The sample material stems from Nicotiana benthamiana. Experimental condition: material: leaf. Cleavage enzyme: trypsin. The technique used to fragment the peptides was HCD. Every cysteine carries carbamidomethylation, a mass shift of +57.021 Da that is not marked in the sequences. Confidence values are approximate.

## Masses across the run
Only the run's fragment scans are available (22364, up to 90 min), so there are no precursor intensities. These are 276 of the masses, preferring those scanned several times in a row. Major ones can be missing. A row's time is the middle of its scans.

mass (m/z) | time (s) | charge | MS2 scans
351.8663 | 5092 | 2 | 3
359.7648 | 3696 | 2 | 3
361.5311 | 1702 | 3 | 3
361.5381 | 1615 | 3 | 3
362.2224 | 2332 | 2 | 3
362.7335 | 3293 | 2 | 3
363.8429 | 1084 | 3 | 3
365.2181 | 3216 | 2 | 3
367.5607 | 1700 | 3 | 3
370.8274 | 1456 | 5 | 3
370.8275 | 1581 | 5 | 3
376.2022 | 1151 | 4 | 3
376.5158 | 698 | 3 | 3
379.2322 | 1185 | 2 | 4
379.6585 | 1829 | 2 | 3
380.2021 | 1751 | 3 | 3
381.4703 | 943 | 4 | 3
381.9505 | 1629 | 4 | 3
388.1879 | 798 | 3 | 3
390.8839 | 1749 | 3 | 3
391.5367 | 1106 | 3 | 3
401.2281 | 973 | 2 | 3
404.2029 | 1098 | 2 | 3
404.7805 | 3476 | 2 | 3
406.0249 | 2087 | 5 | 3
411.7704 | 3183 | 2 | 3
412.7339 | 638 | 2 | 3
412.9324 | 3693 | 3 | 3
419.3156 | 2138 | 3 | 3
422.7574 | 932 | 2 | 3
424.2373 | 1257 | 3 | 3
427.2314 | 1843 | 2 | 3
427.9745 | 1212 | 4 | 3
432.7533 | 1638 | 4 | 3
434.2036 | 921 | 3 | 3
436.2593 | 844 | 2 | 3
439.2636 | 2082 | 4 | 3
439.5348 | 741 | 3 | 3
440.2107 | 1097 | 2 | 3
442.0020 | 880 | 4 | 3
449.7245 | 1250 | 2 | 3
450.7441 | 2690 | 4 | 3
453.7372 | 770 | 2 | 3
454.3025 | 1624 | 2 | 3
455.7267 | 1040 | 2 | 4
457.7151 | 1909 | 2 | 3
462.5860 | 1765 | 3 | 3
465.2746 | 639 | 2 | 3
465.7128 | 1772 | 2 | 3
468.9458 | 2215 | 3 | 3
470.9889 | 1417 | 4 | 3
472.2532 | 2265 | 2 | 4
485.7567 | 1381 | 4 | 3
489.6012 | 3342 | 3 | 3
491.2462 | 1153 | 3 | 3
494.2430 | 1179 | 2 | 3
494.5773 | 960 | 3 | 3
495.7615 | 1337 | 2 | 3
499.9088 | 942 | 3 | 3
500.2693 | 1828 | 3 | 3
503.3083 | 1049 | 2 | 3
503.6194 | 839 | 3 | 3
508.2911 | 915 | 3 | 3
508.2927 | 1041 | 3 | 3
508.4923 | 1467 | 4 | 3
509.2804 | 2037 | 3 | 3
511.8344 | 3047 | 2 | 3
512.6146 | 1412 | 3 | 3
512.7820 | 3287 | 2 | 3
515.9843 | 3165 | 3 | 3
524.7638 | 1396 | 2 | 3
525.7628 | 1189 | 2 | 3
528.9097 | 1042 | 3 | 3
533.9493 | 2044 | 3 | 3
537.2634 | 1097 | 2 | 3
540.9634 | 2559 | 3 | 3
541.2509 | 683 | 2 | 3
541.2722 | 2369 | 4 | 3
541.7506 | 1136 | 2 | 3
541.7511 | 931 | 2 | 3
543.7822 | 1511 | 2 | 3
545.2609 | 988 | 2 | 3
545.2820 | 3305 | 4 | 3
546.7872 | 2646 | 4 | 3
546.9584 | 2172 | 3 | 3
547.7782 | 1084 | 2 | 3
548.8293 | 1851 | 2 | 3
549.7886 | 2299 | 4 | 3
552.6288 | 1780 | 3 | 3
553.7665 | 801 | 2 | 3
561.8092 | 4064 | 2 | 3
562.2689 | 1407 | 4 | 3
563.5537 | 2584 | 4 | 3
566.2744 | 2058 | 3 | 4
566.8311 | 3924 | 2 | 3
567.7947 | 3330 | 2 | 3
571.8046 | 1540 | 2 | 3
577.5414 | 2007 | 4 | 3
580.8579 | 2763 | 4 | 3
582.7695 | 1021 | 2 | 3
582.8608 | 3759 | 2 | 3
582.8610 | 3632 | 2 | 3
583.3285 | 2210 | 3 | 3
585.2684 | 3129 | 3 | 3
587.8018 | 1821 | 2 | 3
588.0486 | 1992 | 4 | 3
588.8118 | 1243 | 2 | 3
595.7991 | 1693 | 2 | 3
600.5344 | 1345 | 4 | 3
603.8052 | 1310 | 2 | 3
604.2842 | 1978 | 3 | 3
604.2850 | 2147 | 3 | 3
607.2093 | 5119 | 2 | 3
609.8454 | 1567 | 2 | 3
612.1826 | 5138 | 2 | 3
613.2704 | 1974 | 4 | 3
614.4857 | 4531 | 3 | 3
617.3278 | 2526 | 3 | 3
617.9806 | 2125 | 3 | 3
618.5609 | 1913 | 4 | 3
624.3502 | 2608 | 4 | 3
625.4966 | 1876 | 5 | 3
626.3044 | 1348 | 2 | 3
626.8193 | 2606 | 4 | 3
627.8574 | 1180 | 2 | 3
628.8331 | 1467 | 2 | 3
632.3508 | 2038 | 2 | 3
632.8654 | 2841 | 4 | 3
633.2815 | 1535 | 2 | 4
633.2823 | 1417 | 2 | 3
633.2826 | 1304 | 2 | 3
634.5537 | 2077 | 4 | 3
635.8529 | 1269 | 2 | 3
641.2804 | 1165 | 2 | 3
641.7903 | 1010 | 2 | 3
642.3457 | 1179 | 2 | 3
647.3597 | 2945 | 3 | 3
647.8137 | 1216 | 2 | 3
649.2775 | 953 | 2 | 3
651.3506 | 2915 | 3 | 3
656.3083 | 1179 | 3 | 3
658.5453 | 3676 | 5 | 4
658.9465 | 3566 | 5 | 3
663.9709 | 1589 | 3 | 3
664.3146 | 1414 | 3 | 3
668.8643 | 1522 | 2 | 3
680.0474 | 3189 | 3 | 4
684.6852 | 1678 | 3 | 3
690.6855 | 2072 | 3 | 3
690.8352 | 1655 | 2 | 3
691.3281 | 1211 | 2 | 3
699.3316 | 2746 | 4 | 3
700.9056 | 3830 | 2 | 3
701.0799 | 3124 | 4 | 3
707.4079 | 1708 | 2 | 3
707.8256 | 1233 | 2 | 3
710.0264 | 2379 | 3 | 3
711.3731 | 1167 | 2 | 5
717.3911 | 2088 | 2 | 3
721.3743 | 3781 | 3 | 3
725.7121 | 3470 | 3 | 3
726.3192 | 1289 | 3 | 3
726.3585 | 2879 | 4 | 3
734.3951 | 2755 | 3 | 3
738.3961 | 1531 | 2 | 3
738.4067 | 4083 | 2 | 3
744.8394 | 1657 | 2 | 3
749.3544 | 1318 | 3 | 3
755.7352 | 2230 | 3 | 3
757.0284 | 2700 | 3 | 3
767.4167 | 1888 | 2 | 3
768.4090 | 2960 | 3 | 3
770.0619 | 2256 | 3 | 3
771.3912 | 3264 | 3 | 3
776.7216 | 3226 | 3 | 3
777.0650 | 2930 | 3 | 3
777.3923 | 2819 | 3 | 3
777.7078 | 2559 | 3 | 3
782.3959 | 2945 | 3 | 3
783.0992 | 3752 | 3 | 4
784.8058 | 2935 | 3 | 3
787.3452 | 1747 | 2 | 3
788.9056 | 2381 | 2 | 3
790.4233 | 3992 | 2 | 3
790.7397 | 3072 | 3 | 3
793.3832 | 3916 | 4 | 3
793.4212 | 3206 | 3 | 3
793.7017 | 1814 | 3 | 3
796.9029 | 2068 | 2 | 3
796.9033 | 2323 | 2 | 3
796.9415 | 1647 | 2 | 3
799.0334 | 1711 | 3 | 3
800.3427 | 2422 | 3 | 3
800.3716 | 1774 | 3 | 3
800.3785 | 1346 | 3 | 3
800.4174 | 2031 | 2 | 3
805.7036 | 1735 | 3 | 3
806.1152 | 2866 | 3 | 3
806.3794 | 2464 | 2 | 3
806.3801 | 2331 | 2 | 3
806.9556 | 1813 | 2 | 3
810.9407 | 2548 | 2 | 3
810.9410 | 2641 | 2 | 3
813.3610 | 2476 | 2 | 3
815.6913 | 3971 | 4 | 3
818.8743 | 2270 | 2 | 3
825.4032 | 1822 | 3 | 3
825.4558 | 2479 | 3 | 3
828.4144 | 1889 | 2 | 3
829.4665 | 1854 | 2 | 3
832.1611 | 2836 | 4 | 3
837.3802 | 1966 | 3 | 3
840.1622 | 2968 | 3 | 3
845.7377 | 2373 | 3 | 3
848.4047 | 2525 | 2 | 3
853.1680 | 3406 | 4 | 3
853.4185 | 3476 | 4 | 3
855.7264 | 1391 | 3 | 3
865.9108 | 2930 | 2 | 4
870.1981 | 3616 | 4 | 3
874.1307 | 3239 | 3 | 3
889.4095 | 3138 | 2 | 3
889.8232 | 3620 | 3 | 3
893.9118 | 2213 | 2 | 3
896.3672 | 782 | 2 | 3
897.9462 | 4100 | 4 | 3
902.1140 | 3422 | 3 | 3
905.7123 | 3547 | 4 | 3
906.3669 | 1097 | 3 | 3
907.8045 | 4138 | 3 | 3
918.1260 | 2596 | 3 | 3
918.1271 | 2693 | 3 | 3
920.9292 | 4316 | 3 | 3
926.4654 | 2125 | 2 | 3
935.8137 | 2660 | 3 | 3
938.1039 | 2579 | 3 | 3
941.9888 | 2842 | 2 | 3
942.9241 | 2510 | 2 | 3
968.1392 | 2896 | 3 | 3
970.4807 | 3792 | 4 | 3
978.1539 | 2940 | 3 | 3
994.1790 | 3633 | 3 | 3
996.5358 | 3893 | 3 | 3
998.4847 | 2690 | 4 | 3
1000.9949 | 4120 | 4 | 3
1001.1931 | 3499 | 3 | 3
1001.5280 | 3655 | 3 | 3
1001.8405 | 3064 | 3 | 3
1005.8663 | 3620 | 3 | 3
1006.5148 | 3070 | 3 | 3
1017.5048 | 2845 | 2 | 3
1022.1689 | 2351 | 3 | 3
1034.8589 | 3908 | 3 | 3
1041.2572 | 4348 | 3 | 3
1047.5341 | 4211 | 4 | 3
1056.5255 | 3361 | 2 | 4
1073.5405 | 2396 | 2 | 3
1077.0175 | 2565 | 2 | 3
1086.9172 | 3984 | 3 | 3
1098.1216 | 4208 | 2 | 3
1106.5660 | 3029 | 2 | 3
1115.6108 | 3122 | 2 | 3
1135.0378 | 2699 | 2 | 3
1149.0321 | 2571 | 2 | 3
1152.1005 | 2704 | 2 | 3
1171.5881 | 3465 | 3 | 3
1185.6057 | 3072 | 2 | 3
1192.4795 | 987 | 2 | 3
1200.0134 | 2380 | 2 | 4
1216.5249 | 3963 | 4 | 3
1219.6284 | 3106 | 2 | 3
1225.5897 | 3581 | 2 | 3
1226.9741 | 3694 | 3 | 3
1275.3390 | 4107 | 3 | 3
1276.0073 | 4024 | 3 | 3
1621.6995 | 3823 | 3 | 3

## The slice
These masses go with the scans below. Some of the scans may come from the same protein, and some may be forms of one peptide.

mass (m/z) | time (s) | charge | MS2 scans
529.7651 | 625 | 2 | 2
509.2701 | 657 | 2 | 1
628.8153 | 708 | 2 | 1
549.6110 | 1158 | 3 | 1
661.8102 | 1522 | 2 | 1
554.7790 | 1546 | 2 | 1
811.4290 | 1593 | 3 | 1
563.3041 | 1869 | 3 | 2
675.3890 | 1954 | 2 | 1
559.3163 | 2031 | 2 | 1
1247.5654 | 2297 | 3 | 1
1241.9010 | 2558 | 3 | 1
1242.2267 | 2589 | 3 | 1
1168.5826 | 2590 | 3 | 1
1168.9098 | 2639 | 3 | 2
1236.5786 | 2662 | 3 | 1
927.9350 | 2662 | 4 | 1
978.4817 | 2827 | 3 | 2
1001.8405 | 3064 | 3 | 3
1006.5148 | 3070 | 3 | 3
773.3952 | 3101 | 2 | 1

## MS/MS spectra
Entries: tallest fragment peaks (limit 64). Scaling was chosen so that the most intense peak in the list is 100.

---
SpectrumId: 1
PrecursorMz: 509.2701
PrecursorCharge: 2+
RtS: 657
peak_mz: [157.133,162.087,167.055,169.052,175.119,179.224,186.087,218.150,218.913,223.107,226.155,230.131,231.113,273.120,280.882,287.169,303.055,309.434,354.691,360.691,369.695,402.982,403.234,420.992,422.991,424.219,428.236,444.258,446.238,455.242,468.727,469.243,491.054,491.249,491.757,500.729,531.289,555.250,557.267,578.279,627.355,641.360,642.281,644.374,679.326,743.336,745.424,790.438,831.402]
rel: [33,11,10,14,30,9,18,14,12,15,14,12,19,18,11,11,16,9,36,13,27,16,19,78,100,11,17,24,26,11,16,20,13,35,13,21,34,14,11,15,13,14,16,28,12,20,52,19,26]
Putative peptide: SGQTLQNAAK (confidence 0.99)
Protein: Flotillin-like (LOC104228112, A0A1U7WFS0, Nicotiana sylvestris)
Identified fragments: y2 at 218.150, b3 at 273.120, y4 at 403.234, y8-H2O++ at 428.236, b5-H2O at 469.243, y5 at 531.289, y6 at 644.374, y7 at 745.424

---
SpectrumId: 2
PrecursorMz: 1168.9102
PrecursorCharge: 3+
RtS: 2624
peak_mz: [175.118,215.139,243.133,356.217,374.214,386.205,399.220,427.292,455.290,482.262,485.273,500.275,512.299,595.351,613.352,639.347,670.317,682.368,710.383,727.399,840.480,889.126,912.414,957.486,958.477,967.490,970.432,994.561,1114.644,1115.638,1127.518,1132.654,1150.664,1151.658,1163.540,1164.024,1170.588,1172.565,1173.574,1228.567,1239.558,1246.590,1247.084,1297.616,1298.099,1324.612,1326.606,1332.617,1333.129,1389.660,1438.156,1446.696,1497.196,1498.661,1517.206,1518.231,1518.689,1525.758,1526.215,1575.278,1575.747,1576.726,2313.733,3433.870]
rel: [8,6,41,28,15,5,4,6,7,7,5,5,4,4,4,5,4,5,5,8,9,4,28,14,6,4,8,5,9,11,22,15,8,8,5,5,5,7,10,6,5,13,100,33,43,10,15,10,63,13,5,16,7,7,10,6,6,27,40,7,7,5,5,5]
Putative peptide: IEIVGTNIATPAAPAFN[+0.9840]GAFGFGDTNGGPRTDQAR (confidence 0.80)
Protein: a variant or close relative of THO complex subunit 4A (LOC107819595, A0A1S4CJ15, Nicotiana tabacum), if the peptide is right
Identified fragments: y1 at 175.118, a2 at 215.139, b2 at 243.133, b3 at 356.217, y3 at 374.214, internal-GTNI at 386.205, internal-EIVG at 399.220, a4 at 427.292, b4 at 455.290, b5 at 512.299, b6-H2O at 595.351, b6 at 613.352, b7-NH3 at 710.383, b7 at 727.399, b8 at 840.480, y18++ at 912.414, y9 at 957.486, b10-H2O at 994.561, y22++ at 1127.518, y11 at 1172.565, y11 isotope at 1173.574, y25++ at 1247.084, y26++ at 1297.616, y27-NH3++ at 1324.612, y13-H2O at 1326.606, y27++ at 1333.129, y28++ at 1389.660, y29-NH3++ at 1438.156, y29++ at 1446.696, y30++ at 1497.196, y31-NH3++ at 1517.206, y32++ at 1575.278

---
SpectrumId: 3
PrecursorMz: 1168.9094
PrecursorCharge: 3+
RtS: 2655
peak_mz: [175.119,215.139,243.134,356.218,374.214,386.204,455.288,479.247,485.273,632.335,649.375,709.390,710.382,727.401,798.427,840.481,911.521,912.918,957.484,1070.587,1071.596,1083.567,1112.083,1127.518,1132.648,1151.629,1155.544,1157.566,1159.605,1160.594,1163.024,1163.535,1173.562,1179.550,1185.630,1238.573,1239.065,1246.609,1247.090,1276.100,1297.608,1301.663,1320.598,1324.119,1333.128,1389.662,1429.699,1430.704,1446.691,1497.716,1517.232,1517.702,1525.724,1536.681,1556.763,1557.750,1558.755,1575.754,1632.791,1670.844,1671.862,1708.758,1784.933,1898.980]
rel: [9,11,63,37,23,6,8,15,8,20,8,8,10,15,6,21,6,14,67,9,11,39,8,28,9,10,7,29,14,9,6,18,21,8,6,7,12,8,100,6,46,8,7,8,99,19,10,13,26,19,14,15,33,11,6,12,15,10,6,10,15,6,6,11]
Putative peptide: IEIVGTNIATPAAPAFNGAFGFGDTN[+0.9840]GGPRTDQAR (confidence 0.90)
Protein: a variant or close relative of THO complex subunit 4A (LOC107819595, A0A1S4CJ15, Nicotiana tabacum)
Identified fragments: y1 at 175.119, a2 at 215.139, b2 at 243.134, b3 at 356.218, y3 at 374.214, internal-GTNI at 386.204, b4 at 455.288, y9++ at 479.247, b7-H2O at 709.390, b7-NH3 at 710.382, b7 at 727.401, b8 at 840.481, b9 at 911.521, y18++ at 912.918, y9 at 957.484, y22++ at 1127.518, y11-H2O at 1155.544, y23++ at 1163.024, y11 at 1173.562, y25-NH3++ at 1238.573, y25-NH3++ isotope at 1239.065, y25++ at 1247.090, y26++ at 1297.608, y27-H2O++ at 1324.119, y27++ at 1333.128, y28++ at 1389.662, y29++ at 1446.691, y31-NH3++ at 1517.232, y31++ at 1525.724, b32-NH3++ at 1557.750

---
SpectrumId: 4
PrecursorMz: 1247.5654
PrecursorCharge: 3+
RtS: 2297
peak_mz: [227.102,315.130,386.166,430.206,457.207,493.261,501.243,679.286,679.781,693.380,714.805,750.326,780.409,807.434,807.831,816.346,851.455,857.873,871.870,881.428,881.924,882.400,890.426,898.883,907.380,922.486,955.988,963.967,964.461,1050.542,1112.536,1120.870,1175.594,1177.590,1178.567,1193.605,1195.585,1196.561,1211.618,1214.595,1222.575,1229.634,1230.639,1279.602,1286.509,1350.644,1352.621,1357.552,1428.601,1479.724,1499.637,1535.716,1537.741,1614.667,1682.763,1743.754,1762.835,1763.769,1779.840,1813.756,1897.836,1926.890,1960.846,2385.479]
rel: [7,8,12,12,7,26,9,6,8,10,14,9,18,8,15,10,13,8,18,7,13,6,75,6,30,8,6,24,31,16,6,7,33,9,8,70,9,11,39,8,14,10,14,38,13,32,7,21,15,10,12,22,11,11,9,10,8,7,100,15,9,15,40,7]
Putative peptide: APEAAWNHDM[+15.9949]FAAADQAFPFGQAGGDQAASSISTGTK selected as M+1 (confidence 0.80); or APEAAW[+15.9949]NHDMFAAADQAFPFGQAGGDQAASSISTGTK selected as M+1 (confidence 0.15)
Protein: a variant or close relative of THO complex subunit 4A (LOC107819595, A0A1S4CJ15, Nicotiana tabacum)
Identified fragments for the first candidate: internal-PE at 227.102, internal-ADQ at 315.130, internal-AADQ at 386.166, internal-PFGQ at 430.206, y5 at 493.261, internal-PFGQA at 501.243, b12++ at 679.286, b12++ isotope at 679.781, y7 at 693.380, b13++ at 714.805, b14++ at 750.326, y8 at 780.409, b15++ at 807.831, y9 at 851.455, b16++ at 871.870, y19-H2O++ at 881.428, y19-NH3++ at 881.924, y19++ at 890.426, b17-NH3++ at 898.883, b17++ at 907.380, y10 at 922.486, y20++ at 963.967, y20++ isotope at 964.461, y11 at 1050.542, y13 at 1222.575, y14 at 1279.602, b11 at 1286.509, y15 at 1350.644, b12 at 1357.552, b13 at 1428.601, b14 at 1499.637, y17 at 1535.716, b15 at 1614.667, y19-NH3 at 1762.835, y19 at 1779.840, b17 at 1813.756, y20 at 1926.890, b18 at 1960.846

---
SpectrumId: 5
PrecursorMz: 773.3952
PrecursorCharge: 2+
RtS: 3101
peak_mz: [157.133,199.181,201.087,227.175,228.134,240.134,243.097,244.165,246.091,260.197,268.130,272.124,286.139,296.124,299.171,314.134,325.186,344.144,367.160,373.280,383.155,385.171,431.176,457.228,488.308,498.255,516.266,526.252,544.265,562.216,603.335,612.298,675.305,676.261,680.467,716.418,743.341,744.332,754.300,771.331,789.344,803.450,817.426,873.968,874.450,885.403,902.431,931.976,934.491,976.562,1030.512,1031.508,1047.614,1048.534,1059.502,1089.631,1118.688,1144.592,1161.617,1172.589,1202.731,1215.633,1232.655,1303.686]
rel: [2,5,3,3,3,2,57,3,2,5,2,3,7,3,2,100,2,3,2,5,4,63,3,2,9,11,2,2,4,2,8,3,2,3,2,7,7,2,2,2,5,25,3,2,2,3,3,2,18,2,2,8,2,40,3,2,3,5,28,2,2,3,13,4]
Putative peptide: [+42.0106]-AEAALNMSLDDLIK (confidence 0.99)
Protein: THO complex subunit 4A (LOC107819595, A0A1S4CJ15, Nicotiana tabacum)
Identified fragments: internal-LI-CO at 199.181, internal-EA at 201.087, internal-LI at 227.175, internal-LN at 228.134, b2 at 243.097, internal-NM at 246.091, y2 at 260.197, internal-EAA at 272.124, a3 at 286.139, b3-H2O at 296.124, internal-ALN at 299.171, b3 at 314.134, internal-LDD at 344.144, b4-H2O at 367.160, y3 at 373.280, b4 at 385.171, internal-SLDD at 431.176, internal-LDDL at 457.228, y4 at 488.308, b5 at 498.255, y5 at 603.335, b6 at 612.298, y6 at 716.418, b7 at 743.341, y7 at 803.450, y8 at 934.491, y9-NH3 at 1031.508, y9 at 1048.534, y10-NH3 at 1144.592, y10 at 1161.617, y11-NH3 at 1215.633, y11 at 1232.655, y12 at 1303.686

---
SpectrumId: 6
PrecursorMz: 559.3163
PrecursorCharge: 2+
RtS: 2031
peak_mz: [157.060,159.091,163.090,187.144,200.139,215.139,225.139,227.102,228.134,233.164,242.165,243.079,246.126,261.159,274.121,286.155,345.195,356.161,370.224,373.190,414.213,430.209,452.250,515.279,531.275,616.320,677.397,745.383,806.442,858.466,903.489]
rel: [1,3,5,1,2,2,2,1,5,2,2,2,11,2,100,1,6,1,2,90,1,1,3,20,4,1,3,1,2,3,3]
Putative peptide: LTPEFLELR (confidence 0.90)
Protein: Erlin-2-B (LOC104227563, A0A1U7WTV7, Nicotiana sylvestris)
Identified fragments: a2 at 187.144, b2 at 215.139, y7++ at 452.250, y5 at 677.397, y6 at 806.442, y7 at 903.489

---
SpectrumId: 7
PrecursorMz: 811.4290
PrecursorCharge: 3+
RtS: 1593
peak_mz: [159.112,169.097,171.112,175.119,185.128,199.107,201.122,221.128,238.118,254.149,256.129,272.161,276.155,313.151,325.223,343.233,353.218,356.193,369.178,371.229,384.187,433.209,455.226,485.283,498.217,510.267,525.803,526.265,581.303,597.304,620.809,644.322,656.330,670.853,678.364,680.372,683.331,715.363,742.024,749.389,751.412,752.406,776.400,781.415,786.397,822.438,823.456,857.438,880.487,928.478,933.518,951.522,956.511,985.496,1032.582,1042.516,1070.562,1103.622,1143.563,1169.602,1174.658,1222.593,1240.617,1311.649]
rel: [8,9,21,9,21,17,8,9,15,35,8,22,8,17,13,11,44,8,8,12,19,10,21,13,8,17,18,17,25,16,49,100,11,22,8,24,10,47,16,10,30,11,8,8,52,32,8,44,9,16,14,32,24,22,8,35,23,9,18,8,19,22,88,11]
Putative peptide: LASVPAGGGAVAVAAPTGGAAAAPAAEEK (confidence 0.80); or LASVPAGGGAVAVAAPTGGAAAAAPAEEK (confidence 0.15)
Protein: 60S acidic ribosomal protein P2A-like (LOC107771057, A0A1S3Y0Y1, Nicotiana tabacum), if the peptide is right
Identified fragments for the first candidate: internal-PA at 169.097, internal-AV at 171.112, b2 at 185.128, internal-PT at 199.107, internal-PTG-H2O at 238.118, b3-H2O at 254.149, internal-PTG at 256.129, b3 at 272.161, y2 at 276.155, internal-PTGG at 313.151, a4 at 343.233, b4-H2O at 353.218, internal-PAAE at 369.178, b4 at 371.229, internal-PTGGA at 384.187, internal-PTGGAA at 455.226, internal-PAAEE at 498.217, y14++ at 620.809, y6 at 644.322, y15++ at 656.330, y16-NH3++ at 683.331, y7 at 715.363, b10 at 781.415, y8 at 786.397, y9 at 857.438, b11 at 880.487, y10 at 928.478, b12-H2O at 933.518, b12 at 951.522, y11 at 985.496, b13-H2O at 1032.582, y12 at 1042.516, b14-H2O at 1103.622, y13 at 1143.563, b15-H2O at 1174.658, y14-H2O at 1222.593, y14 at 1240.617, y15 at 1311.649

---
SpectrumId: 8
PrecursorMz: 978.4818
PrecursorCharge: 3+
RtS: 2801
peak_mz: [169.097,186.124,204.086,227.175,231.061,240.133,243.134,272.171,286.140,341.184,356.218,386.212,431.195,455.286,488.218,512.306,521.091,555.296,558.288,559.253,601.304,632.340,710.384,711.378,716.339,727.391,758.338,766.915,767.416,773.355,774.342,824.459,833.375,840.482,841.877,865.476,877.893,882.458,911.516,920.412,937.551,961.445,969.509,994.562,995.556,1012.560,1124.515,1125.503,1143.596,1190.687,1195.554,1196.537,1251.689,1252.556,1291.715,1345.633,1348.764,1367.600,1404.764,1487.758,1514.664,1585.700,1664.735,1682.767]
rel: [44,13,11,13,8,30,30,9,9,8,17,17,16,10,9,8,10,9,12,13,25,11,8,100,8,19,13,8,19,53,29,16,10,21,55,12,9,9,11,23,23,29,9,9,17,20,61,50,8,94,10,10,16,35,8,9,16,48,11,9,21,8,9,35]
Relative to scan 3, this peptide measures about 571.28 Da lighter. Recurring here: that scan's b2, b3, b4, b7, b8 and b9. Shifted by that mass, divided by the ion's charge: scan 3's y9 to 386.212 (y4 here), y22++ to 841.877 (y17++ here), y25++ to 961.445 (y20++ here).
Putative peptide: IEIVGTNIATPAAPAFN[+0.9840]GAFGFGDTNGGPR (confidence 0.99)
Protein: a variant or close relative of THO complex subunit 4A (LOC107819595, A0A1S4CJ15, Nicotiana tabacum)
Identified fragments: internal-PA at 169.097, internal-PAA at 240.133, b2 at 243.134, y2 at 272.171, internal-ATPA at 341.184, b3 at 356.218, y4 at 386.212, internal-PAFN[+0.9840] at 431.195, b4 at 455.286, b5 at 512.306, internal-PAFN[+0.9840]GA at 559.253, y6 at 601.304, b7-NH3 at 710.384, y7 at 716.339, b7 at 727.391, y8 at 773.355, y17-NH3++ at 833.375, b8 at 840.482, y17++ at 841.877, b9 at 911.516, y9 at 920.412, y20++ at 961.445, b10-H2O at 994.562, b10-NH3 at 995.556, b10 at 1012.560, y11 at 1124.515, y12 at 1195.554, b13 at 1251.689, y13 at 1252.556, b14 at 1348.764, y14 at 1367.600, y15 at 1514.664, y16 at 1585.700, y17-H2O at 1664.735, y17 at 1682.767

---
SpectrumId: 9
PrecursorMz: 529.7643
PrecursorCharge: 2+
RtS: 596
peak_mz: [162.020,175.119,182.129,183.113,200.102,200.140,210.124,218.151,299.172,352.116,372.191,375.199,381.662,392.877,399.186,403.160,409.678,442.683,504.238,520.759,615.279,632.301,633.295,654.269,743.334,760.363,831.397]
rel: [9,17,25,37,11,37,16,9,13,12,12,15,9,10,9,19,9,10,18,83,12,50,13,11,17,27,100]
Putative peptide: QVAQQEAER (confidence 0.99)
Protein: Prohibitin (LOC104246654, A0A1U7Y9L8, Nicotiana sylvestris)
Identified fragments: y1 at 175.119, internal-AQ at 200.102, a2 at 200.140, b2-H2O at 210.124, b3 at 299.172, y3 at 375.199, y4 at 504.238, prec-H2O++ at 520.759, y5-NH3 at 615.279, y5 at 632.301, y6-NH3 at 743.334, y6 at 760.363, y7 at 831.397

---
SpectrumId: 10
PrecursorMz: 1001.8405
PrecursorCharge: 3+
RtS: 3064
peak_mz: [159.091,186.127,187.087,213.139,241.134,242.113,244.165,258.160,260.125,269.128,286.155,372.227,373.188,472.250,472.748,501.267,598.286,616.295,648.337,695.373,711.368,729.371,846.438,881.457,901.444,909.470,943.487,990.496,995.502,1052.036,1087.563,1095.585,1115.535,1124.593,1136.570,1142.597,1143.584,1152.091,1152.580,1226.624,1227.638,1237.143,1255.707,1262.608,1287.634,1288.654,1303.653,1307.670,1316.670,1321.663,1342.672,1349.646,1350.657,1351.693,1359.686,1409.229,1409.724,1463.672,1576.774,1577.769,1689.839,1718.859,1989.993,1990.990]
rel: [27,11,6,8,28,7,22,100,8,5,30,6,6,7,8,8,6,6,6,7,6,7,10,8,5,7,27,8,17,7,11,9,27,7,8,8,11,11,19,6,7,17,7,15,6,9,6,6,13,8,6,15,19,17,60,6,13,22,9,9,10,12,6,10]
Putative peptide: WVSGTGIEAIGDKLLNSFDGPPTFEQPK (confidence 0.99)
Protein: Ribulose bisphosphate carboxylase/oxygenase activase 2, chloroplastic (RCA, Q40565, Nicotiana tabacum)
Identified fragments: imm. W at 159.091, y2 at 244.165, a2 at 258.160, b2 at 286.155, y3 at 372.227, b3 at 373.188, y8++ at 472.250, y8++ isotope at 472.748, y4 at 501.267, y5 at 648.337, y7 at 846.438, b9 at 901.444, y16++ at 909.470, y8 at 943.487, y18++ at 995.502, y19++ at 1052.036, y20++ at 1087.563, y10 at 1115.535, y21-NH3++ at 1143.584, y21++ at 1152.091, y23++ at 1237.143, y11 at 1262.608, y24++ at 1287.634, b25-H2O++ at 1307.670, b25++ at 1316.670, y12 at 1349.646, y26-H2O++ at 1350.657, y26++ at 1359.686, y27++ at 1409.229, b14-H2O at 1409.724, y13 at 1463.672, y14 at 1576.774, y14 isotope at 1577.769, y15 at 1689.839, y18 at 1989.993, y18 isotope at 1990.990

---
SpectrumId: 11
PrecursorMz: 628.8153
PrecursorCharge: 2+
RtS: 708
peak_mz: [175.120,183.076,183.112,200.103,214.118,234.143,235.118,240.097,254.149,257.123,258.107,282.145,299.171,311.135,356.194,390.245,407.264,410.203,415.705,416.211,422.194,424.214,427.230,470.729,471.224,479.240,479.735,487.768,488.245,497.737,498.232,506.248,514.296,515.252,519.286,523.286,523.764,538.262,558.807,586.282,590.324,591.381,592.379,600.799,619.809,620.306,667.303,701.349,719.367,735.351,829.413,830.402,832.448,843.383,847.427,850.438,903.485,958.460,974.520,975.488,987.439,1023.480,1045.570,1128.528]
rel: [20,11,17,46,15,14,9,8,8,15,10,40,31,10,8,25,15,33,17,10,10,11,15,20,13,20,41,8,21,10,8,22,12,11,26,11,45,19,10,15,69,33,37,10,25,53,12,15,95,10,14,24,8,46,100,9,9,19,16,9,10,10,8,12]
Putative peptide: [-17.0265]-QVAQQEAERSK (confidence 0.99)
Protein: Prohibitin (LOC104246654, A0A1U7Y9L8, Nicotiana sylvestris)
Identified fragments: a2 at 183.112, internal-AQ at 200.103, y2 at 234.143, internal-QE-H2O at 240.097, a3 at 254.149, internal-QQ at 257.123, internal-QE at 258.107, b3 at 282.145, internal-VAQ at 299.171, y3 at 390.245, b4 at 410.203, y7-NH3++ at 415.705, y7++ at 424.214, internal-VAQQ at 427.230, y8-H2O++ at 479.240, y8-NH3++ at 479.735, y8++ at 488.245, y9-NH3++ at 515.252, y4 at 519.286, y9++ at 523.764, b5 at 538.262, y5 at 590.324, prec-H2O++ at 619.809, prec-NH3++ at 620.306, b6 at 667.303, y6-H2O at 701.349, y6 at 719.367, y7-H2O at 829.413, y7-NH3 at 830.402, y7 at 847.427, y8-NH3 at 958.460, y8 at 975.488, b9 at 1023.480

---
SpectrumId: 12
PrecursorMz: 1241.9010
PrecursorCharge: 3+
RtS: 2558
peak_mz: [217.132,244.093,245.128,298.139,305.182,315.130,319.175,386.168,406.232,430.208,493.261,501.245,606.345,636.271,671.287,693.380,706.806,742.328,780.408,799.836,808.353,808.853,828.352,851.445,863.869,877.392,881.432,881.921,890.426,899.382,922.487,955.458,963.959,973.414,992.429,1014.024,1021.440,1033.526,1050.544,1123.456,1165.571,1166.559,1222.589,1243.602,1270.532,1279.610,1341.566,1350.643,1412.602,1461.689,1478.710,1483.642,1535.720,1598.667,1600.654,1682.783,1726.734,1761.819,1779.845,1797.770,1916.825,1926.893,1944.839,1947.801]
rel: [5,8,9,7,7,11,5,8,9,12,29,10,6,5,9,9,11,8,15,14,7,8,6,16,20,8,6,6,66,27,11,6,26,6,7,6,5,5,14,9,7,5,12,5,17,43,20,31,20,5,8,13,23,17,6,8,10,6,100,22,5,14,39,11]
Putative peptide: APEAAWNHDMFAAADQAFPFGQAGGDQAASSISTGTK (confidence 0.99)
Protein: a variant or close relative of THO complex subunit 4A (LOC107819595, A0A1S4CJ15, Nicotiana tabacum)
Identified fragments: internal-FP-CO at 217.132, internal-DQ at 244.093, internal-FP at 245.128, b3 at 298.139, y3 at 305.182, internal-ADQ at 315.130, internal-AADQ at 386.168, y4 at 406.232, internal-PFGQ at 430.208, y5 at 493.261, internal-PFGQA at 501.245, y6 at 606.345, b12++ at 671.287, y7 at 693.380, b13++ at 706.806, b14++ at 742.328, y8 at 780.408, b15++ at 799.836, y9 at 851.445, b16++ at 863.869, b8 at 877.392, y19-H2O++ at 881.432, y19-NH3++ at 881.921, y19++ at 890.426, b17++ at 899.382, y10 at 922.487, y20-NH3++ at 955.458, y20++ at 963.959, b9 at 992.429, b19++ at 1021.440, y11-NH3 at 1033.526, y11 at 1050.544, b10 at 1123.456, y12 at 1165.571, y13 at 1222.589, b11 at 1270.532, y14 at 1279.610, b12 at 1341.566, y15 at 1350.643, b13 at 1412.602, y16-NH3 at 1461.689, y16 at 1478.710, b14 at 1483.642, y17 at 1535.720, b15 at 1598.667, y18 at 1682.783, b16 at 1726.734, y19-H2O at 1761.819, y19 at 1779.845, b17 at 1797.770, a18 at 1916.825, y20 at 1926.893, b18 at 1944.839

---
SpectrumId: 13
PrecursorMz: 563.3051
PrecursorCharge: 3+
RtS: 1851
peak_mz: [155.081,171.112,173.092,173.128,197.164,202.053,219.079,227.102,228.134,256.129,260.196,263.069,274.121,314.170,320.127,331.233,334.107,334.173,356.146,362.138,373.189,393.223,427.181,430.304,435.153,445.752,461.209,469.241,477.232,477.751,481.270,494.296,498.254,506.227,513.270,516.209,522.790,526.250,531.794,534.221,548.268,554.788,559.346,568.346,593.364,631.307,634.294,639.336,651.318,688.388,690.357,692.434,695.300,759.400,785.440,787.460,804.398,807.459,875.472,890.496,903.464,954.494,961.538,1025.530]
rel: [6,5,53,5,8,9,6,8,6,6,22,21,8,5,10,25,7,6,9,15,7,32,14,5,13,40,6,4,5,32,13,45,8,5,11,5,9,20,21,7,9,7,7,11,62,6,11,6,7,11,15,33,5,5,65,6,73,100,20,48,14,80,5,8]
Putative peptide: GIFRTDNVPEEAVIK (confidence 0.99)
Protein: Ribulose bisphosphate carboxylase/oxygenase activase 2, chloroplastic (RCA, Q40565, Nicotiana tabacum)
Identified fragments: b2 at 171.112, y2 at 260.196, internal-PEE at 356.146, y7++ at 393.223, internal-PEEA at 427.181, y4 at 430.304, internal-PEEAV at 526.250, y5 at 559.346, internal-PEEAVI at 639.336, y6 at 688.388, b6 at 690.357, y13++ at 759.400, y7 at 785.440, b7 at 804.398, a8 at 875.472, b8 at 903.464

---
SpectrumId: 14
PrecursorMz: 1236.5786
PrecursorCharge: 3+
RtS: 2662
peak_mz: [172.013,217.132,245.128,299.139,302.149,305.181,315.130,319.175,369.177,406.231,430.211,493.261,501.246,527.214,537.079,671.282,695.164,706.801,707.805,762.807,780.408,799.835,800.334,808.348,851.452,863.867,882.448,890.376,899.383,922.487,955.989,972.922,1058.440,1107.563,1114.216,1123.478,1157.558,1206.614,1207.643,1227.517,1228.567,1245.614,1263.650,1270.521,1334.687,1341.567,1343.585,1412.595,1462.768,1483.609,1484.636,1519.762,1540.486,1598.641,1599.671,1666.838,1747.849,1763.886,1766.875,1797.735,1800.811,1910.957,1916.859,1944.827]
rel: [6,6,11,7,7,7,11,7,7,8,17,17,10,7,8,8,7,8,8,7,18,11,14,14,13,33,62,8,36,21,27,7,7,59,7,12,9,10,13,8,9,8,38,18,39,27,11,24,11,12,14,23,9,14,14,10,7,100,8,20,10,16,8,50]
Putative peptide: APEAAWNHDMFAAADQAFPFGQAGVGQAASSISTGTK (confidence 0.99)
Protein: a variant or close relative of THO complex subunit 4A (LOC107819595, A0A1S4CJ15, Nicotiana tabacum)
Identified fragments: internal-FP-CO at 217.132, internal-FP at 245.128, internal-PFG at 302.149, y3 at 305.181, internal-ADQ at 315.130, b4 at 369.177, y4 at 406.231, y5 at 493.261, internal-PFGQA at 501.246, b12++ at 671.282, b13++ at 706.801, y8 at 780.408, b15++ at 799.835, b15++ isotope at 800.334, y9 at 851.452, b16++ at 863.867, y19++ at 882.448, b17-H2O++ at 890.376, b17++ at 899.383, y10 at 922.487, y20++ at 955.989, b18++ at 972.922, y12 at 1107.563, b10 at 1123.478, y13 at 1206.614, y14 at 1263.650, b11 at 1270.521, y15 at 1334.687, b12 at 1341.567, b13 at 1412.595, y16 at 1462.768, y17 at 1519.762, b15 at 1598.641, y18 at 1666.838, y19 at 1763.886, b17 at 1797.735, y20 at 1910.957, b18 at 1944.827

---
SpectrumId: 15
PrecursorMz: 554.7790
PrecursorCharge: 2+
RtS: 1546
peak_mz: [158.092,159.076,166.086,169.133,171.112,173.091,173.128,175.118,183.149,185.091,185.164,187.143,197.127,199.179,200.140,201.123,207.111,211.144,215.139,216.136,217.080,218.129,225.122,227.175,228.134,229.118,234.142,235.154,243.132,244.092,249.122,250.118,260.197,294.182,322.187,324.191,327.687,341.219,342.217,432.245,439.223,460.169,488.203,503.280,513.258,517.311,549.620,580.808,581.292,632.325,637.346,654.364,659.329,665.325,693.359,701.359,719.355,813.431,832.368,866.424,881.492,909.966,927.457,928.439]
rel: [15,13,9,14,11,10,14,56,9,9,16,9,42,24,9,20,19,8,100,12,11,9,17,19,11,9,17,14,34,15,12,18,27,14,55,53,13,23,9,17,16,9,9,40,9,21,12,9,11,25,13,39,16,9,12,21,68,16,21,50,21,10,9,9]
Putative peptide: ELFSEAGDLK (confidence 0.50); or ELFSEAGDIK (confidence 0.50)
Protein: THO complex subunit 4A (LOC107819595, A0A1S4CJ15, Nicotiana tabacum)
Identified fragments for the first candidate: a2 at 215.139, b2-H2O at 225.122, b2 at 243.132, internal-AGD at 244.092, y2 at 260.197, y4 at 432.245, y5 at 503.280, y6 at 632.325, y7 at 719.355, y8 at 866.424

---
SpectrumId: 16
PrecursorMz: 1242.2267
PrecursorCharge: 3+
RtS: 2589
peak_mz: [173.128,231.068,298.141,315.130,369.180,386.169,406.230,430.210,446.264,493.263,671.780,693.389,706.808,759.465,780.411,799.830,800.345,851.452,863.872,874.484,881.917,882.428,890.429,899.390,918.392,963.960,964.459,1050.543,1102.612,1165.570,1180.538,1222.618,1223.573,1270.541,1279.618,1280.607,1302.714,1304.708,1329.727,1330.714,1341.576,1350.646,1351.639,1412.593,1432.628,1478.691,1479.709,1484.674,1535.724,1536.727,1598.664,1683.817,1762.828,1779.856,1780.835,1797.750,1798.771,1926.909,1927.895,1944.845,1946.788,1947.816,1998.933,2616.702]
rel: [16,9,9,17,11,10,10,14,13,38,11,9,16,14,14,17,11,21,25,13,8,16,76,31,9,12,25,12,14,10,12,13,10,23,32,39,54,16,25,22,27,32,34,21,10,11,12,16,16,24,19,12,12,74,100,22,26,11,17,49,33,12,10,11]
Putative peptide: APEAAWNHDMFAAADQAFPFGQAGGDQAASSISTGTK selected as M+1 (confidence 0.85)
Protein: a variant or close relative of THO complex subunit 4A (LOC107819595, A0A1S4CJ15, Nicotiana tabacum)
Identified fragments: b3 at 298.141, internal-ADQ at 315.130, b4 at 369.180, internal-AADQ at 386.169, y4 at 406.230, internal-PFGQ at 430.210, y5 at 493.263, y7 at 693.389, b13++ at 706.808, y8 at 780.411, b15++ at 799.830, y9 at 851.452, b16++ at 863.872, y19-NH3++ at 881.917, y19++ at 890.429, b17++ at 899.390, y20++ at 963.960, y20++ isotope at 964.459, y11 at 1050.543, y12 at 1165.570, b11 at 1270.541, y14 at 1279.618, b12 at 1341.576, y15 at 1350.646, y15 isotope at 1351.639, b13 at 1412.593, y16 at 1478.691, y17 at 1535.724, y17 isotope at 1536.727, b15 at 1598.664, y19-NH3 at 1762.828, y19 at 1779.856, b17 at 1797.750, y20 at 1926.909, b18 at 1944.845

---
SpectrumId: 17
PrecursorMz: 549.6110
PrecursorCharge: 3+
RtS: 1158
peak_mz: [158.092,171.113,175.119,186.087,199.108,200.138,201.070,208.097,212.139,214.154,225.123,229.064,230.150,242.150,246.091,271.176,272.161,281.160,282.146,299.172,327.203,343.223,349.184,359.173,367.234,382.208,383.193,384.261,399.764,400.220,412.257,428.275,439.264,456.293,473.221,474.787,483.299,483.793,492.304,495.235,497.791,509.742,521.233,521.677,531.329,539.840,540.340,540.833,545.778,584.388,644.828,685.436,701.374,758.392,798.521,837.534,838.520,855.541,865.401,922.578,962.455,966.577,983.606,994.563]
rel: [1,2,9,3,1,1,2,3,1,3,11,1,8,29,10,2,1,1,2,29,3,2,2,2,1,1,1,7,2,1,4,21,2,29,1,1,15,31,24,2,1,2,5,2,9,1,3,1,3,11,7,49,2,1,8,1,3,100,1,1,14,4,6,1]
Putative peptide: MNLPTKPSGSIGDSSR (confidence 0.90)
Protein: Pre-mRNA-splicing factor 38 (LOC104224996, A0A1U7W4T8, Nicotiana sylvestris)
Identified fragments: y1-NH3 at 158.092, y1 at 175.119, b2-NH3 at 229.064, b2 at 246.091, y3 at 349.184, b3 at 359.173, y10-NH3++ at 473.221, y5 at 521.233, y11++ at 545.778, y13++ at 644.828, y14++ at 701.374, y15++ at 758.392, y9 at 865.401, y10 at 962.455

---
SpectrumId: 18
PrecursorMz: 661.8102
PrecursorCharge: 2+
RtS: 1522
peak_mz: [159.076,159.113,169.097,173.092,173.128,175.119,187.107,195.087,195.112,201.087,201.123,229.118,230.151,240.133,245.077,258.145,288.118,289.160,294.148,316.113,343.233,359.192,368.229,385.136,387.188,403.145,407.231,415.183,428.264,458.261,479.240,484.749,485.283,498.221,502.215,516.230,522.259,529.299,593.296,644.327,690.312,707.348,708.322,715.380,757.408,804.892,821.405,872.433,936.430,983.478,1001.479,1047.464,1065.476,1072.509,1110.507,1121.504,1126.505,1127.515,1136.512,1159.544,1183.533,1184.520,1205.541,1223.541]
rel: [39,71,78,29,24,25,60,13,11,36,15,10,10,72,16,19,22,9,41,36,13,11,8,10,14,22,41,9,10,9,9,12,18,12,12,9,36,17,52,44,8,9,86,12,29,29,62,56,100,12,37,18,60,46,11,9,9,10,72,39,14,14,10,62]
Putative peptide: VSAEDLDADLM[+15.9949]K (confidence 0.99)
Protein: THO complex subunit 4A (LOC107819595, A0A1S4CJ15, Nicotiana tabacum)
Identified fragments: internal-SA at 159.076, a2 at 159.113, b2-H2O at 169.097, internal-AE-CO at 173.092, b2 at 187.107, internal-AE at 201.087, internal-DL-CO at 201.123, internal-DL at 229.118, a3 at 230.151, b3-H2O at 240.133, internal-ED at 245.077, b3 at 258.145, internal-SAE at 288.118, y2 at 294.148, internal-AED at 316.113, y3-CH4SO at 343.233, a4 at 359.192, b4 at 387.188, internal-SAED at 403.145, y3 at 407.231, internal-DLDA at 415.183, y4-CH4SO at 458.261, b5 at 502.215, y4 at 522.259, y5-CH4SO at 529.299, y5 at 593.296, y6-CH4SO at 644.327, y6-H2O at 690.312, y6 at 708.322, y7-CH4SO at 757.408, y7 at 821.405, y8-CH4SO at 872.433, y8 at 936.430, y9-CH4SO at 1001.479, y9-H2O at 1047.464, y9 at 1065.476, y10-CH4SO at 1072.509, y10 at 1136.512, y11-CH4SO at 1159.544, y11-H2O at 1205.541, y11 at 1223.541

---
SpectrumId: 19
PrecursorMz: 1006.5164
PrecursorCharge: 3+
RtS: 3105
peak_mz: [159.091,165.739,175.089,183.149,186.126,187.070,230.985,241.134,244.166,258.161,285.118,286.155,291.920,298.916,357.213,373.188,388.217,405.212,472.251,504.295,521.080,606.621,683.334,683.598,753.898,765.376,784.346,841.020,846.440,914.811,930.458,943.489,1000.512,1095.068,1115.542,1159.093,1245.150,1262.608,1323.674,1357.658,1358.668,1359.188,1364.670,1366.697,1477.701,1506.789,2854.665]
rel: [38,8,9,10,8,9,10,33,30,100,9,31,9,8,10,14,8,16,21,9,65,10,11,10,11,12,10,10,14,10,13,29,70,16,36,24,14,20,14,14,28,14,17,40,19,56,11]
Putative peptide: no confident match

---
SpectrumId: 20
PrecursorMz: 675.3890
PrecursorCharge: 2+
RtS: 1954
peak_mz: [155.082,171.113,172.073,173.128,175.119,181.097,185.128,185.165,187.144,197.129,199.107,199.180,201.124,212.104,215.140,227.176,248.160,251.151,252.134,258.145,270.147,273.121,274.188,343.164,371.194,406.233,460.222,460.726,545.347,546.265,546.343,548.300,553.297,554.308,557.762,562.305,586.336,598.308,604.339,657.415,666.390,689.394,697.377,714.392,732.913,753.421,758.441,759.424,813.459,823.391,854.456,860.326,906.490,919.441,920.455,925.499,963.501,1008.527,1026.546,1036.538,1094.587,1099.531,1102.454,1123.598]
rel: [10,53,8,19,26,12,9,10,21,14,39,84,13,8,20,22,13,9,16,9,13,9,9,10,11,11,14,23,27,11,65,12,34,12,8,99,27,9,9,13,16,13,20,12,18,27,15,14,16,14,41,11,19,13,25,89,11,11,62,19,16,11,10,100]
Putative peptide: IIPTATSLFSATK (confidence 0.99)
Protein: Nucleolar protein 6 isoform X1 (LOC104226778, A0A1U7WR34, Nicotiana sylvestris)
Identified fragments: internal-PT-CO at 171.113, internal-SL-CO at 173.128, internal-PT-H2O at 181.097, internal-PT at 199.107, a2 at 199.180, internal-SL at 201.124, b2 at 227.176, y2 at 248.160, internal-PTA-H2O at 252.134, internal-PTA at 270.147, internal-PTAT at 371.194, y4 at 406.233, y5 at 553.297, y11++ at 562.305, y6 at 666.390, y7 at 753.421, y8 at 854.456, y9 at 925.499, y10-H2O at 1008.527, y10 at 1026.546, y11 at 1123.598

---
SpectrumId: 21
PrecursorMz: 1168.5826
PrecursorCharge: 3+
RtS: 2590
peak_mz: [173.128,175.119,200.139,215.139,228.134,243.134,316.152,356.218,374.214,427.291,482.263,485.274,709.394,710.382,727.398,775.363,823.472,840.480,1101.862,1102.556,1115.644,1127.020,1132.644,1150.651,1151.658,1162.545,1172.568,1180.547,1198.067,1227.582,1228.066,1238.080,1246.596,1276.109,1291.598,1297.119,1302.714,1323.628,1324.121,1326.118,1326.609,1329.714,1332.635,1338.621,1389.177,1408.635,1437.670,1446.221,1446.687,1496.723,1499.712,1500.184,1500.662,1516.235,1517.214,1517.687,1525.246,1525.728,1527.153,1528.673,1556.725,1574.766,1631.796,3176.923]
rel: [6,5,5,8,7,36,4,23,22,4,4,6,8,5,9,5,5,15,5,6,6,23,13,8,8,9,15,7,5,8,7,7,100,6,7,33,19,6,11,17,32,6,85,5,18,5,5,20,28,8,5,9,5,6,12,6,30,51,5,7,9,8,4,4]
Against scan 3, this peptide measures about 0.98 Da lighter. Shared peaks include that scan's b2, b3, b7, b8, y1 and y3. Moved by the same mass, divided by the ion's charge: that scan's y11 to 1172.568, y22++ to 1127.020, y23++ to 1162.545, y25++ to 1246.596, y26++ to 1297.119.
Putative peptide: IEIVGTNIATPAAPAFNGAFGFGDTNGGPRTDQAR (confidence 0.90)
Protein: a variant or close relative of THO complex subunit 4A (LOC107819595, A0A1S4CJ15, Nicotiana tabacum)
Identified fragments: y1 at 175.119, internal-NI-CO at 200.139, a2 at 215.139, internal-NI at 228.134, b2 at 243.134, b3 at 356.218, y3 at 374.214, b7-H2O at 709.394, b7-NH3 at 710.382, b7 at 727.398, b8 at 840.480, y22++ at 1127.020, y23++ at 1162.545, y11 at 1172.568, y24++ at 1198.067, y25-NH3++ at 1238.080, y25++ at 1246.596, y26++ at 1297.119, y27-H2O++ at 1323.628, y27-NH3++ at 1324.121, y13-H2O at 1326.609, y27++ at 1332.635, y28++ at 1389.177, y29-NH3++ at 1437.670, y30++ at 1496.723, y31-H2O++ at 1516.235, y31++ at 1525.246, y32++ at 1574.766

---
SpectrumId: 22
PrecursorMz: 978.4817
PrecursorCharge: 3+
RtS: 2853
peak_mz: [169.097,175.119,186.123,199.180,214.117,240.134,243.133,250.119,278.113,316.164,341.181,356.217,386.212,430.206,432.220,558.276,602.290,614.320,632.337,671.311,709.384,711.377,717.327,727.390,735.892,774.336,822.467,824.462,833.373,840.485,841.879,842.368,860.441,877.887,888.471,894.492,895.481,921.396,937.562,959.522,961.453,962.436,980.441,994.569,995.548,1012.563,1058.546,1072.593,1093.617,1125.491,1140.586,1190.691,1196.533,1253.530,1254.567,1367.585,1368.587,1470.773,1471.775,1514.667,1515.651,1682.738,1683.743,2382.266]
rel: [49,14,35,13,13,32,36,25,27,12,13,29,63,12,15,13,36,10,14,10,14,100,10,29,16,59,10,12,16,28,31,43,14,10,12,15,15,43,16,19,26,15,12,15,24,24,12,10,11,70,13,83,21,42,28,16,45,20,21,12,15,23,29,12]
Same precursor as scan 8. A modification may sit on another residue here, which would move the fragments between the two sites. Shared peaks include scan 8's b8, b10, y4, y14, y15, y17, y17++ and y20++.
Putative peptide: IEIVGTNIATPAAPAFNGAFGFGDTN[+0.9840]GGPR (confidence 0.98)
Protein: a variant or close relative of THO complex subunit 4A (LOC107819595, A0A1S4CJ15, Nicotiana tabacum)
Identified fragments: internal-PA at 169.097, y1 at 175.119, internal-PAA at 240.134, b2 at 243.133, internal-PAF at 316.164, internal-ATPA at 341.181, b3 at 356.217, y4 at 386.212, internal-PAFN at 430.206, y6 at 602.290, b7-H2O at 709.384, y7 at 717.327, b7 at 727.390, y8 at 774.336, b8-H2O at 822.467, y17-NH3++ at 833.373, b8 at 840.485, y17++ at 841.879, b9-NH3 at 894.492, y9 at 921.396, y20++ at 961.453, b10-H2O at 994.569, b10-NH3 at 995.548, b10 at 1012.563, y11 at 1125.491, y12 at 1196.533, y13 at 1253.530, y14 at 1367.585, y15 at 1514.667, y17 at 1682.738, y17 isotope at 1683.743

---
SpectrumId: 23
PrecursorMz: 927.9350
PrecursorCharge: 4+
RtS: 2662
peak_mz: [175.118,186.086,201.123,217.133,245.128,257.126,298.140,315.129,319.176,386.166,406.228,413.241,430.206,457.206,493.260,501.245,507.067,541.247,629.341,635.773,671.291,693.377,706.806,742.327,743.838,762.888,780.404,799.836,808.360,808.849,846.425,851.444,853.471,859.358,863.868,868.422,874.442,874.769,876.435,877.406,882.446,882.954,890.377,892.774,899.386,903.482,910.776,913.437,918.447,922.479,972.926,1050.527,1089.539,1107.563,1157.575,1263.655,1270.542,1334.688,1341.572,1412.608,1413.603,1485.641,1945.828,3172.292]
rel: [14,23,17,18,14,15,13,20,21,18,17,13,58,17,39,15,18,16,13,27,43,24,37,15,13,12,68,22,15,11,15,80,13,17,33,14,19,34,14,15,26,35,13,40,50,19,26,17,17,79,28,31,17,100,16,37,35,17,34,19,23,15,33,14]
Putative peptide: APEAAWNHDMFAAADQAFPFGQAGVGQAASSISTGTK selected as M+1 (confidence 0.98)
Protein: a variant or close relative of THO complex subunit 4A (LOC107819595, A0A1S4CJ15, Nicotiana tabacum)
Identified fragments: internal-GQ at 186.086, internal-SI at 201.123, internal-FP-CO at 217.133, internal-FP at 245.128, internal-GQA at 257.126, b3 at 298.140, internal-ADQ at 315.129, internal-AADQ at 386.166, y4 at 406.228, internal-PFGQ at 430.206, y5 at 493.260, internal-PFGQA at 501.245, b11++ at 635.773, b12++ at 671.291, y7 at 693.377, b13++ at 706.806, b14++ at 742.327, y8 at 780.404, b15++ at 799.836, y9 at 851.444, b16++ at 863.868, b8 at 877.406, y19++ at 882.446, y19++ isotope at 882.954, b17-H2O++ at 890.377, b17++ at 899.386, y10 at 922.479, b18++ at 972.926, y11 at 1050.527, y12-H2O at 1089.539, y12 at 1107.563, y14 at 1263.655, b11 at 1270.542, y15 at 1334.688, b12 at 1341.572, b13 at 1412.608, b13 isotope at 1413.603

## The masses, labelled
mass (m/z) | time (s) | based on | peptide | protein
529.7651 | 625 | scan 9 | QVAQQEAER | Prohibitin (A0A1U7Y9L8)
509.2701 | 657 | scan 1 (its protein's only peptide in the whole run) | SGQTLQNAAK | Flotillin-like (A0A1U7WFS0) (rests on one peptide)
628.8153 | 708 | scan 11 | [-17.0265]-QVAQQEAERSK | Prohibitin (A0A1U7Y9L8)
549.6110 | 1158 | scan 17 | MNLPTKPSGSIGDSSR | Pre-mRNA-splicing factor 38 (A0A1U7W4T8)
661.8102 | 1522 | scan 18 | VSAEDLDADLM[+15.9949]K | THO complex subunit 4A (A0A1S4CJ15)
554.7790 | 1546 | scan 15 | ELFSEAGDLK (I or L uncertain) | THO complex subunit 4A (A0A1S4CJ15)
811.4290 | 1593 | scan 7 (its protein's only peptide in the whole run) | LASVPAGGGAVAVAAPTGGAAAAPAAEEK (uncertain) | 60S acidic ribosomal protein P2A-like (A0A1S3Y0Y1), if the peptide is right (rests on one peptide)
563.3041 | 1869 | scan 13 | GIFRTDNVPEEAVIK | RCA
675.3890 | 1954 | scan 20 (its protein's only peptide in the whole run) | IIPTATSLFSATK | Nucleolar protein 6 isoform X1 (A0A1U7WR34) (rests on one peptide)
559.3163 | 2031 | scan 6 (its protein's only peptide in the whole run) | LTPEFLELR | Erlin-2-B (A0A1U7WTV7) (rests on one peptide)
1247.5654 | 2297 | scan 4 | APEAAWNHDM[+15.9949]FAAADQAFPFGQAGGDQAASSISTGTK selected as M+1 (site uncertain) | a variant or close relative of THO complex subunit 4A (A0A1S4CJ15)
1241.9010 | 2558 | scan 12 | APEAAWNHDMFAAADQAFPFGQAGGDQAASSISTGTK | a variant or close relative of THO complex subunit 4A (A0A1S4CJ15)
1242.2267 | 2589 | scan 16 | APEAAWNHDMFAAADQAFPFGQAGGDQAASSISTGTK selected as M+1 | a variant or close relative of THO complex subunit 4A (A0A1S4CJ15)
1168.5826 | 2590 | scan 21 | IEIVGTNIATPAAPAFNGAFGFGDTNGGPRTDQAR | a variant or close relative of THO complex subunit 4A (A0A1S4CJ15)
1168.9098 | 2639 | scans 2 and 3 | IEIVGTNIATPAAPAFNGAFGFGDTN[+0.9840]GGPRTDQAR | a variant or close relative of THO complex subunit 4A (A0A1S4CJ15)
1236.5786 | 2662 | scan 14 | APEAAWNHDMFAAADQAFPFGQAGVGQAASSISTGTK | a variant or close relative of THO complex subunit 4A (A0A1S4CJ15)
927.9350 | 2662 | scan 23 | APEAAWNHDMFAAADQAFPFGQAGVGQAASSISTGTK selected as M+1 | a variant or close relative of THO complex subunit 4A (A0A1S4CJ15)
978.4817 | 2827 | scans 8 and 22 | IEIVGTNIATPAAPAFN[+0.9840]GAFGFGDTNGGPR | a variant or close relative of THO complex subunit 4A (A0A1S4CJ15)
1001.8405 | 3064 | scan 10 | WVSGTGIEAIGDKLLNSFDGPPTFEQPK | RCA
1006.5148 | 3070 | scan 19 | no label | -
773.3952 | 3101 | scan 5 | [+42.0106]-AEAALNMSLDDLIK | THO complex subunit 4A (A0A1S4CJ15)

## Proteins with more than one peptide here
- Scans 3, 4, 5, 8, 12, 14, 15, 16, 18, 21, 22 and 23: 7 peptides of THO complex subunit 4A (LOC107819595, A0A1S4CJ15, Nicotiana tabacum) or of its close relatives. Scan 2 may belong here too.
- Scans 9 and 11: 2 peptides of Prohibitin (LOC104246654, A0A1U7Y9L8, Nicotiana sylvestris). These scans cover residues 192-202 of its 279 residues.
- Scans 10 and 13: 2 peptides of Ribulose bisphosphate carboxylase/oxygenase activase 2, chloroplastic (RCA, Q40565, Nicotiana tabacum). These scans cover residues 322-336 and 364-391 of its 439 residues.